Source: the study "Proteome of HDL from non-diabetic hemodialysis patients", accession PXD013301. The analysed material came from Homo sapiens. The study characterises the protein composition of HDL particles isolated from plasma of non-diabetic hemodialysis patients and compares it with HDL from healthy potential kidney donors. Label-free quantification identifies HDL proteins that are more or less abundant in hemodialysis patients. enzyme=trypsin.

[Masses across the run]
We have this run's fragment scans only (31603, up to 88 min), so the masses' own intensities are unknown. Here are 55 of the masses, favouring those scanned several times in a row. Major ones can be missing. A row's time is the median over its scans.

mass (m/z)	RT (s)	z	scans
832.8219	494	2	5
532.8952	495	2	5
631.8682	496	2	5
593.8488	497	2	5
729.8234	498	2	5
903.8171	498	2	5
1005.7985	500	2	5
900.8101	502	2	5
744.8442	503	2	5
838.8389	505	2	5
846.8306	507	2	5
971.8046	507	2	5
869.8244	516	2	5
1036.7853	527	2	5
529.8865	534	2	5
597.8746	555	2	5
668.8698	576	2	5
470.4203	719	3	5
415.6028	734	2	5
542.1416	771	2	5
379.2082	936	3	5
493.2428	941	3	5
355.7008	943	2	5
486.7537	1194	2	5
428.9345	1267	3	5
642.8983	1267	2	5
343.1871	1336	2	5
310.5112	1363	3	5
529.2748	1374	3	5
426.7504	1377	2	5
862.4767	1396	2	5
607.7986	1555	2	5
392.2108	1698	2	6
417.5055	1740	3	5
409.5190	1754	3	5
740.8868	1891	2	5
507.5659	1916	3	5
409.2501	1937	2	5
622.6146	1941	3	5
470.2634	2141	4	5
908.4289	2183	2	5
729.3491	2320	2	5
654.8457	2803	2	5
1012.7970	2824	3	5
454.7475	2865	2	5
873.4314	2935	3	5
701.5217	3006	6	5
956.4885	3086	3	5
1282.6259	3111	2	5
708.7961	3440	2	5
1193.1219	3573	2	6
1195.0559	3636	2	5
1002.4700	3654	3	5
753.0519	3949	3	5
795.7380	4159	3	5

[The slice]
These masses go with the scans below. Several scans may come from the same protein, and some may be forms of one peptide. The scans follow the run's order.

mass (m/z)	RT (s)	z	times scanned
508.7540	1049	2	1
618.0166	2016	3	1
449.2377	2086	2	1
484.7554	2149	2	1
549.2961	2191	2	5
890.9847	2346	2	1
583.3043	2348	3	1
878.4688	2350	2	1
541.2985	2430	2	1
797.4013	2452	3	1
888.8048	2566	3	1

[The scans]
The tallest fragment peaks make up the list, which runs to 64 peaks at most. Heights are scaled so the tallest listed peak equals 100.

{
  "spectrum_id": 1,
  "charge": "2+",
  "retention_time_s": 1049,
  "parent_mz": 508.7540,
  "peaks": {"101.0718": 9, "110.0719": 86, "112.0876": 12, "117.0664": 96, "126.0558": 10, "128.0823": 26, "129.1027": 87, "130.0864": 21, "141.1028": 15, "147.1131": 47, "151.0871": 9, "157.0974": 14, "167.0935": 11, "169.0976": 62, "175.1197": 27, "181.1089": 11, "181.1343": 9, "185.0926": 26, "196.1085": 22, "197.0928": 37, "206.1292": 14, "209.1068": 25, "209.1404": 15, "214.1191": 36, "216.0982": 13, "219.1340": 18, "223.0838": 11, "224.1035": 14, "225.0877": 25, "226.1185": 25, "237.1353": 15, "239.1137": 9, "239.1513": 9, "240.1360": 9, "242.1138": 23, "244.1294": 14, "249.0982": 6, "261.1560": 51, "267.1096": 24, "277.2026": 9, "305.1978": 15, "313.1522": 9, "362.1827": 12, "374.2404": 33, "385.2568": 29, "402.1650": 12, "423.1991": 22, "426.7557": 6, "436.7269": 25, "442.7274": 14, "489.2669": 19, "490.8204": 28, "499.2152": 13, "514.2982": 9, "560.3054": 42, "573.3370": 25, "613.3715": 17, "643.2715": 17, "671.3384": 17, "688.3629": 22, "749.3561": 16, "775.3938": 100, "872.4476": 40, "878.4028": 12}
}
Top hit: (+57.02)-SPSQADINK, 0.90
Source protein: Apolipoprotein B-100 (APOB, P04114)
Peak identities: 101.07: imm. Q; 117.07: a1; 129.10: y1-H2O; 130.09: y1-NH3; 147.11: y1; 214.12: a2; 224.10: b2-H2O; 242.11: b2; 244.13: y2-NH3; 261.16: y2; 313.15: int PSQ; 374.24: y3; 402.17: int SQAD; 436.73: y8^2+; 489.27: y4; 499.22: int PSQAD; 560.31: y5; 643.27: b6; 671.34: y6-NH3; 688.36: y6; 775.39: y7; 872.45: y8

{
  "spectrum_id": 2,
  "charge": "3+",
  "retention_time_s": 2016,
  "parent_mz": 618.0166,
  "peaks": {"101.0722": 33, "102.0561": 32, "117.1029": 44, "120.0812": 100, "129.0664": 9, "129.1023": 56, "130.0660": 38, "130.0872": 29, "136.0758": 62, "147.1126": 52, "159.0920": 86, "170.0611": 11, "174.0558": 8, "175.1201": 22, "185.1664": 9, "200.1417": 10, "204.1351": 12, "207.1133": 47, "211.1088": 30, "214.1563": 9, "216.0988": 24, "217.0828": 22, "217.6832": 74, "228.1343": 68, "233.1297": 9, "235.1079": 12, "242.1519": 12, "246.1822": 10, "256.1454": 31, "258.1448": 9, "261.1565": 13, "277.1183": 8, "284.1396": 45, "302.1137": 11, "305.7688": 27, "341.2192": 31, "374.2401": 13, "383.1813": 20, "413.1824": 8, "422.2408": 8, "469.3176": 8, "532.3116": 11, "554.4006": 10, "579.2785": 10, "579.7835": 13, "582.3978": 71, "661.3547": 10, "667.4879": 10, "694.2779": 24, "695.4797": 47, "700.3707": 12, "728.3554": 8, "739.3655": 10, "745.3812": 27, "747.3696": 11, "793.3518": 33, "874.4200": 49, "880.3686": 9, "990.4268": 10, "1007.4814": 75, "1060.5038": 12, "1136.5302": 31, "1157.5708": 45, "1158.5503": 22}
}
Top hit: KIVQILPWEQNEQVK, 0.99
Source protein: Apolipoprotein B-100 (APOB, P04114)
Peak identities: 101.07: imm. Q; 102.06: imm. E; 129.10: y1-H2O; 130.09: y1-NH3; 147.11: y1; 159.09: imm. W; 246.18: y2; 341.22: int IVQ; 374.24: y3; 413.18: int PWE; 469.32: b4; 554.40: a5; 579.28: y9^2+; 579.78: y9^2+ isotope; 582.40: b5; 667.49: a6; 695.48: b6; 728.36: y6-NH3; 745.38: y6; 874.42: y7; 1060.50: y8; 1157.57: y9

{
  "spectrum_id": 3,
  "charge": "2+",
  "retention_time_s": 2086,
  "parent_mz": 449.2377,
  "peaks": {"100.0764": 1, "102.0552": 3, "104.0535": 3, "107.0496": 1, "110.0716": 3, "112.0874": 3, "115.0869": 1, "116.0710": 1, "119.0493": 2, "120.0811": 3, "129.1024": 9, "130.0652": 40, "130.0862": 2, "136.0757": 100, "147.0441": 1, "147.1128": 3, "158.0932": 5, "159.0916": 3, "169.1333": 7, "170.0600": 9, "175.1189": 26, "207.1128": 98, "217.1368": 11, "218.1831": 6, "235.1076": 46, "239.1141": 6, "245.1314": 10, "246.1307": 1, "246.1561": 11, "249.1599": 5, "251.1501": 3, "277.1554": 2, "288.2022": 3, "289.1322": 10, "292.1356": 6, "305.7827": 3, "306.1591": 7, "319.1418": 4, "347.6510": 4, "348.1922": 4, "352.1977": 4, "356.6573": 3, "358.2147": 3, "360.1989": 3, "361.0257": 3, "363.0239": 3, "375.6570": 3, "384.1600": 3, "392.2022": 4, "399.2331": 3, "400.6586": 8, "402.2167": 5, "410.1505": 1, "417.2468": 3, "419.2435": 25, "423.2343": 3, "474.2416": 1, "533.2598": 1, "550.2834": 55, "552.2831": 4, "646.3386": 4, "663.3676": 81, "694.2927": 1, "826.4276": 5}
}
Top hit: AYLMLMR, 0.99
Source protein: Apolipoprotein B-100 (APOB, P04114)
Peak identities: 104.05: imm. M; 112.09: imm. R-NH3; 136.08: imm. Y; 158.09: y1-NH3; 175.12: y1; 207.11: a2; 217.14: int LM-CO; 235.11: b2; 245.13: int LM; 249.16: int YL-CO; 277.16: int YL; 289.13: y2-NH3; 306.16: y2; 348.19: b3; 358.21: int LML; 402.22: y3-NH3; 419.24: y3; 533.26: y4-NH3; 550.28: y4; 646.34: y5-NH3; 663.37: y5; 826.43: y6

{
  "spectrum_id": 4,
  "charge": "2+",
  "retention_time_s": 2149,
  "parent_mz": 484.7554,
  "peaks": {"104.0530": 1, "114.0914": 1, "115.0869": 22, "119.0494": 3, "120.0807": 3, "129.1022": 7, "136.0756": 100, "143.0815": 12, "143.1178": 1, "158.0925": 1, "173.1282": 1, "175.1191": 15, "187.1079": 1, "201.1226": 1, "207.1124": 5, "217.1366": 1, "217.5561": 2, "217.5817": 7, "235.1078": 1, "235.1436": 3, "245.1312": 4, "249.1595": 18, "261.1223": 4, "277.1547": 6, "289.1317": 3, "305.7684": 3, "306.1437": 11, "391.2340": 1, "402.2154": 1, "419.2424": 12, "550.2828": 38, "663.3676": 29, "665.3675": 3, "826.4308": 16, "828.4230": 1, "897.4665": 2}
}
Compared with scan 3, the neutral mass is about 71.04 Da heavier. The peaks in common include scan 3's y1, y3, y4, y5 and y6. Shifted by that mass: that scan's b2 to 306.14 (b3 here).
Top hit: AAYLMLMR, 0.99
Source protein: Apolipoprotein B-100 (APOB, P04114)
Peak identities: 104.05: imm. M; 115.09: a2; 136.08: imm. Y; 143.08: b2; 158.09: y1-NH3; 175.12: y1; 207.11: int AY-CO; 217.14: int LM-CO; 235.11: int AY; 245.13: int LM; 249.16: int YL-CO; 277.15: int YL; 289.13: y2-NH3; 306.14: b3; 402.22: y3-NH3; 419.24: y3; 550.28: y4; 663.37: y5; 826.43: y6; 897.47: y7

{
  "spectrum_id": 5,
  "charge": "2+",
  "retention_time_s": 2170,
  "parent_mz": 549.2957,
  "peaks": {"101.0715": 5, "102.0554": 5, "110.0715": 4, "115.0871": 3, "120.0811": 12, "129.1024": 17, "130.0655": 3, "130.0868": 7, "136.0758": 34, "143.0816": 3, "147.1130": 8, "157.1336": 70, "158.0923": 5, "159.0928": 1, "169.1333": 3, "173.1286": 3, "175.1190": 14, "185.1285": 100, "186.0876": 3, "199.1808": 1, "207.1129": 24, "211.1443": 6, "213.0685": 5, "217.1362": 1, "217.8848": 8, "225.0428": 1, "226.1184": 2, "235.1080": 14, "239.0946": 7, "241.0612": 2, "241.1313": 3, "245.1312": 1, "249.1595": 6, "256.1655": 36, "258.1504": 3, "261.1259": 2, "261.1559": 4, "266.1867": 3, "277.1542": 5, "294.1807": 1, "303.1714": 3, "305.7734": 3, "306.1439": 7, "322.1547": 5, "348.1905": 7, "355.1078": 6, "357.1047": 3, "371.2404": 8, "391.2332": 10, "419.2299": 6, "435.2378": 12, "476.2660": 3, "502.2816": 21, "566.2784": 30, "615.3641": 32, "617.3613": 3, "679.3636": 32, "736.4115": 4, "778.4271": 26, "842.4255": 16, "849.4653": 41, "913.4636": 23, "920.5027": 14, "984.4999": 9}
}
Top hit: LAAYLMLM(+15.99)R, 0.99
Source protein: Apolipoprotein B-100 (APOB, P04114)
Peak identities: 115.09: int AA-CO; 136.08: imm. Y; 143.08: int AA; 157.13: a2; 158.09: y1-NH3; 175.12: y1; 185.13: b2; 207.11: int AY-CO; 217.14: int LM-CO; 235.11: int AY; 245.13: int LM; 249.16: int YL-CO; 256.17: b3; 261.13: int LM(+15.99); 277.15: int YL; 306.14: int AAY; 322.15: y2; 348.19: int AYL; 371.24: y3-CH4SO; 391.23: a4; 419.23: b4; 435.24: y3; 502.28: y4-CH4SO; 566.28: y4; 615.36: y5-CH4SO; 679.36: y5; 778.43: y6-CH4SO; 842.43: y6; 849.47: y7-CH4SO; 913.46: y7; 920.50: y8-CH4SO; 984.50: y8

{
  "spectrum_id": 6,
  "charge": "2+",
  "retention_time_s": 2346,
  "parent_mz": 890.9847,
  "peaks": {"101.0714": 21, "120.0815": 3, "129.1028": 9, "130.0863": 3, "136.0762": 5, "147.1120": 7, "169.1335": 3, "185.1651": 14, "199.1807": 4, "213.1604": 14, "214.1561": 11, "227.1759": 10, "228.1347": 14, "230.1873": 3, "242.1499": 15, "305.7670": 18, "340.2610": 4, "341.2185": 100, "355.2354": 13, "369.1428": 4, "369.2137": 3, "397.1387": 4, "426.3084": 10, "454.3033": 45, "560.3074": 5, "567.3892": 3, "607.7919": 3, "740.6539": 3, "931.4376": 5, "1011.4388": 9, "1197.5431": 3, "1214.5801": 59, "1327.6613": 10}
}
Top hit: IVQILPWEQNE(+57.02)QVK, 0.65; else IVQILPWE(+57.02)QNEQVK, 0.05; else something else, 0.30
These differ only in where the modification sits.
Source protein: Apolipoprotein B-100 (APOB, P04114), if the peptide is right
Peak identities (first sequence): 101.07: imm. Q; 129.10: y1-H2O; 130.09: y1-NH3; 147.11: y1; 185.17: a2; 199.18: int IL-CO; 213.16: b2; 214.16: int QI-CO; 227.18: int IL; 228.13: int VQ; 242.15: int QI; 341.22: b3; 355.24: int QIL; 426.31: a4; 454.30: b4; 560.31: y4; 567.39: b5; 607.79: y9^2+; 931.44: y7; 1197.54: y9-NH3; 1214.58: y9; 1327.66: y10

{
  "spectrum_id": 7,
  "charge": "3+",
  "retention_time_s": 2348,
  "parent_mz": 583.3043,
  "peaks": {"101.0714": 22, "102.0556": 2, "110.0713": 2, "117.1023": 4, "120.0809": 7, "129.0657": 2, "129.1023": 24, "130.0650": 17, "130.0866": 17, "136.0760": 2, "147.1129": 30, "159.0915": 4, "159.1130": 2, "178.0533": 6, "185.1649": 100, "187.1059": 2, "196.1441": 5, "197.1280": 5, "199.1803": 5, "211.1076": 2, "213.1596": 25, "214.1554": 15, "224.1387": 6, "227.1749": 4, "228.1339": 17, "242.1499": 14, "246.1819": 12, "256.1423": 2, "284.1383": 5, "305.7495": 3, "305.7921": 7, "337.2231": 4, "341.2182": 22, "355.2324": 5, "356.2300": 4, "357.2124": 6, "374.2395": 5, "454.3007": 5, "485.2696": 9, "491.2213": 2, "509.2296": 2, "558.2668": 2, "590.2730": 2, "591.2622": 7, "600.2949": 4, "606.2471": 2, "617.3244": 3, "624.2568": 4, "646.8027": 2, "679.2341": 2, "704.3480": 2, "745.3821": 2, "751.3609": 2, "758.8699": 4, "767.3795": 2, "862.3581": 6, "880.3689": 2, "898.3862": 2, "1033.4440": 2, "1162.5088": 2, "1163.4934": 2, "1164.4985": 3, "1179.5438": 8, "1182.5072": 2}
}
Compared with scan 2, this peptide measures about 104.14 Da lighter. Recurring here: scan 2's y1, y2, y3 and y6.
Top hit: IVQILPWEQNEQVK, carrying an aluminium ion in place of three protons (+23.958 Da) at an undetermined site, 0.90
Source protein: Apolipoprotein B-100 (APOB, P04114)
Peak identities: 101.07: imm. Q; 102.06: imm. E; 129.10: y1-H2O; 130.09: y1-NH3; 147.11: y1; 159.09: imm. W; 185.16: a2; 199.18: int IL-CO; 213.16: b2; 214.16: int QI-CO; 227.17: int IL; 228.13: int VQ; 242.15: int QI; 246.18: y2; 256.14: int PW-CO; 284.14: int PW; 341.22: b3; 355.23: int QIL; 356.23: y3-H2O; 357.21: y3-NH3; 374.24: y3; 454.30: b4; 485.27: y4-H2O; 591.26: y9^2+; 600.29: y5-NH3; 617.32: y5; 704.35: y11^2+; 745.38: y6; 880.37: y7-H2O; 898.39: y7; 1164.50: y9-NH3

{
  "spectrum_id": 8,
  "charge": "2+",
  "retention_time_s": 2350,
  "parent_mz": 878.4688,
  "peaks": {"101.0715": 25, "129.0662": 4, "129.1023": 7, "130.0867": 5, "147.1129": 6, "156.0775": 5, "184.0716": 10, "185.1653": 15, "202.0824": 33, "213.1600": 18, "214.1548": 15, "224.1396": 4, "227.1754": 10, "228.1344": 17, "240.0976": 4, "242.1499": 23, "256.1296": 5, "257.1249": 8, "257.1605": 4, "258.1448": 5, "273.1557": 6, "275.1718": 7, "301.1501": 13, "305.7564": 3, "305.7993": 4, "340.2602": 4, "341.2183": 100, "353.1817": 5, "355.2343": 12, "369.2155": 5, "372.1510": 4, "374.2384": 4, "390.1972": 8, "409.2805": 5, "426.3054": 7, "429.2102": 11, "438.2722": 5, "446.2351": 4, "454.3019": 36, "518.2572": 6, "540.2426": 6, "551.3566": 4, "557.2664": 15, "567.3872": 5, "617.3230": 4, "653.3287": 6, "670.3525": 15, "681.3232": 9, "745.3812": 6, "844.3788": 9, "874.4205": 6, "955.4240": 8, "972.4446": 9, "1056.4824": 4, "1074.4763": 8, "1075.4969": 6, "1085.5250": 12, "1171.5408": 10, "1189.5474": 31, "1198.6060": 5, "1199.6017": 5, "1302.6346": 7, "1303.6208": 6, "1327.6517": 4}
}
Relative to scan 7, the neutral mass is about 8.03 Da heavier. Shared peaks include scan 7's b2, b3, b4, y1, y3, y5 and y6.
Top hit: IVQILPW(+31.99)EQNEQVK, 0.60; else IVQILPW(+31.99)EQNEVQK, 0.25
The order of two neighbouring residues is in doubt.
Source protein: Apolipoprotein B-100 (APOB, P04114), if the peptide is right
Peak identities (first sequence): 101.07: imm. Q; 129.10: y1-H2O; 130.09: y1-NH3; 147.11: y1; 185.17: a2; 213.16: b2; 214.15: int QI-CO; 227.18: int IL; 228.13: int VQ; 242.15: int QI; 341.22: b3; 355.23: int QIL; 372.15: int EQN; 374.24: y3; 426.31: a4; 429.21: y7-NH3^2+; 454.30: b4; 567.39: b5; 617.32: y5; 745.38: y6; 874.42: y7; 1074.48: y8-H2O; 1171.54: y9-H2O; 1189.55: y9; 1302.63: y10

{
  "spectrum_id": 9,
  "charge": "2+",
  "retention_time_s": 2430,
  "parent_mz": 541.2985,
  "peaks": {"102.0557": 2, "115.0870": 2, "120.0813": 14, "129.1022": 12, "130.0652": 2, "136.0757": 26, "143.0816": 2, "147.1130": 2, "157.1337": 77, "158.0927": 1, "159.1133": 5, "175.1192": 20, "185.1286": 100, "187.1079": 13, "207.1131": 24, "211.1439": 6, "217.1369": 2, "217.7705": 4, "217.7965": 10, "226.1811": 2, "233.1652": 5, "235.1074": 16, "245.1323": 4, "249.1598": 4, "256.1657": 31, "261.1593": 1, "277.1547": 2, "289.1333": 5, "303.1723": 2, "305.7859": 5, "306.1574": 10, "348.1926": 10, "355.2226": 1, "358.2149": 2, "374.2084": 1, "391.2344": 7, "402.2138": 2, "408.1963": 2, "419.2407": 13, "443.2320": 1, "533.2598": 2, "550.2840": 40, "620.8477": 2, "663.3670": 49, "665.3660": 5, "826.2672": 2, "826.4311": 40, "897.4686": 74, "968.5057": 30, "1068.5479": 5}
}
Against scan 5, the neutral mass is about 15.99 Da lighter. Recurring here: that scan's b2, b3 and y1. Moved by the same mass: scan 5's y2 to 306.16, y3 to 419.24, y4 to 550.28, y5 to 663.37, y6 to 826.43.
Top hit: LAAYLMLMR, 0.99
Source protein: Apolipoprotein B-100 (APOB, P04114)
Peak identities: 115.09: int AA-CO; 136.08: imm. Y; 143.08: int AA; 157.13: a2; 158.09: y1-NH3; 175.12: y1; 185.13: b2; 207.11: int AY-CO; 217.14: int LM-CO; 235.11: int AY; 245.13: int LM; 249.16: int YL-CO; 256.17: b3; 277.15: int YL; 289.13: y2-NH3; 306.16: y2; 348.19: int AYL; 358.21: int LML; 402.21: y3-NH3; 408.20: int YLM; 419.24: y3; 533.26: y4-NH3; 550.28: y4; 663.37: y5; 826.43: y6; 897.47: y7; 968.51: y8

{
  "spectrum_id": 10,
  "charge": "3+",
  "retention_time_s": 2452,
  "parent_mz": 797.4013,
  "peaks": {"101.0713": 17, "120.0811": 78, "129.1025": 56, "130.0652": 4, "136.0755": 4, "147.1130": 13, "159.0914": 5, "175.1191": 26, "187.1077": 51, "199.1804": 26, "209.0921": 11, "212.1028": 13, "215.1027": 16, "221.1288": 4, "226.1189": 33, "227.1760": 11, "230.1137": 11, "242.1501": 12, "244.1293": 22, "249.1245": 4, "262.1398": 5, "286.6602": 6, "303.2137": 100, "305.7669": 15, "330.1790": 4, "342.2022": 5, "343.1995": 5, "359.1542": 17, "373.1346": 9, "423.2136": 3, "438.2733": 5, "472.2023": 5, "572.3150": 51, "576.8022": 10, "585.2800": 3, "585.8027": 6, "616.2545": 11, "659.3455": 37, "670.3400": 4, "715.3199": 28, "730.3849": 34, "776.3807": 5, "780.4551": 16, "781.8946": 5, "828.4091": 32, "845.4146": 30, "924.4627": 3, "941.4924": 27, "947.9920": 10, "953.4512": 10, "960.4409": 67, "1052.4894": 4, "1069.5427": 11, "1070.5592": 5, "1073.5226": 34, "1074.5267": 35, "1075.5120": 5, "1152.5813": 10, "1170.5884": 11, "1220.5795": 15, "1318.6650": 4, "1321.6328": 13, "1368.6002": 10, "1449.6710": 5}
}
Top hit: DKDQEVLLQTFLDDASPGDKR, 0.99
Source protein: Apolipoprotein B-100 (APOB, P04114)
Peak identities: 101.07: imm. Q; 120.08: imm. F; 175.12: y1; 199.18: int LL-CO; 212.10: int QT-H2O; 221.13: int TF-CO; 226.12: b2-H2O; 227.18: int LL; 230.11: int QT; 242.15: int LQ; 244.13: b2; 249.12: int TF; 286.66: y5^2+; 303.21: y2; 330.18: y6^2+; 342.20: int EVL; 343.20: int LQT; 359.15: b3; 373.13: int DQE; 423.21: y8^2+; 472.20: y9-NH3^2+; 572.32: y5; 576.80: b10-H2O^2+; 585.80: b10^2+; 616.25: b5; 659.35: y6; 715.32: b6; 730.38: y7; 781.89: y14^2+; 828.41: b7; 845.41: y8; 924.46: b8-NH3; 941.49: b8; 960.44: y9; 1069.54: b9; 1073.52: y10; 1074.53: y10 isotope; 1152.58: b10-H2O; 1170.59: b10; 1220.58: y11; 1321.63: y12

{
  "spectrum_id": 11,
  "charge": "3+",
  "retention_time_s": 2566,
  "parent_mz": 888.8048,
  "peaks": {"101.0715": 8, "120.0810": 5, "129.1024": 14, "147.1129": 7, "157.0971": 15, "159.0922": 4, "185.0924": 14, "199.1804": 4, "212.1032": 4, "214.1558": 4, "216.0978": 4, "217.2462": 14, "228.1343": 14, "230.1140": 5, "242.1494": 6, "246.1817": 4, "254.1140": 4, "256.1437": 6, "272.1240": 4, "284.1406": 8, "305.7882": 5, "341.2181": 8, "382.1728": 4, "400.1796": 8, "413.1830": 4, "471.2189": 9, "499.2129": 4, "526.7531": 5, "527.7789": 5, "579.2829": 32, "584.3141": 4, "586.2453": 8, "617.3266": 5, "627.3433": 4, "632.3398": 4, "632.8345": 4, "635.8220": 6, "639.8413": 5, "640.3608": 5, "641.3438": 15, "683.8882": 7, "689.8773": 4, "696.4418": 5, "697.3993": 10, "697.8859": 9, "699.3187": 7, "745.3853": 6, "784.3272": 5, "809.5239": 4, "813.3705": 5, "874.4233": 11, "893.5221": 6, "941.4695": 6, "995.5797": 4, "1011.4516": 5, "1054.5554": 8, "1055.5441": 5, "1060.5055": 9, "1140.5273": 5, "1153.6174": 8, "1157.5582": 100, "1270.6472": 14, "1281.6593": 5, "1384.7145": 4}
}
Relative to scan 2, this peptide measures about 812.36 Da heavier. Shared peaks include that scan's y1, y2, y6, y7, y8, y9 and y9^2+.
Top hit: SPSQADINKIVQILPWEQNEQVK, 0.99
Source protein: Apolipoprotein B-100 (APOB, P04114)
Peak identities: 101.07: imm. Q; 129.10: y1-H2O; 147.11: y1; 157.10: a2; 159.09: imm. W; 185.09: b2; 214.16: int QI-CO; 216.10: int SQ; 228.13: int IN; 242.15: int QI; 246.18: y2; 254.11: b3-H2O; 256.14: int PW-CO; 272.12: b3; 284.14: int PW; 341.22: int IVQ; 382.17: b4-H2O; 400.18: b4; 413.18: int PWE; 471.22: b5; 499.21: int PSQAD; 527.78: b10^2+; 579.28: y9^2+; 586.25: b6; 617.33: y5; 632.34: b12-H2O^2+; 632.83: b12-NH3^2+; 635.82: y10^2+; 641.34: b12^2+; 697.89: b13^2+; 745.39: y6; 784.33: int PWEQNE; 813.37: b8; 874.42: y7; 941.47: b9; 1054.56: b10; 1060.51: y8; 1140.53: y9-NH3; 1153.62: b11; 1157.56: y9; 1270.65: y10

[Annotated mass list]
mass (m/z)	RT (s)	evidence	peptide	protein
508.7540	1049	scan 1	(+57.02)-SPSQADINK	APOB
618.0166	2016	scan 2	KIVQILPWEQNEQVK	APOB
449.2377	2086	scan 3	AYLMLMR	APOB
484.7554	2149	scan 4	AAYLMLMR	APOB
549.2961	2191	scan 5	LAAYLMLM(+15.99)R	APOB
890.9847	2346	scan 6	IVQILPWEQNE(+57.02)QVK (uncertain)	APOB, if the peptide is right
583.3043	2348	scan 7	IVQILPWEQNEQVK with an aluminium ion in place of three protons (+23.958 Da) (unlocalised)	APOB
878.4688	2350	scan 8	IVQILPW(+31.99)EQNEQVK (uncertain)	APOB, if the peptide is right
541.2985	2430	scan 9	LAAYLMLMR	APOB
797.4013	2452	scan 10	DKDQEVLLQTFLDDASPGDKR	APOB
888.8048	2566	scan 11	SPSQADINKIVQILPWEQNEQVK	APOB

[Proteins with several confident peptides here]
- Scans 1, 2, 3, 4, 5, 7, 9, 10 and 11: 8 peptides of Apolipoprotein B-100 (APOB, P04114). These scans cover residues 538-590 of its 4563 residues. Scans 6 and 8 may belong here too.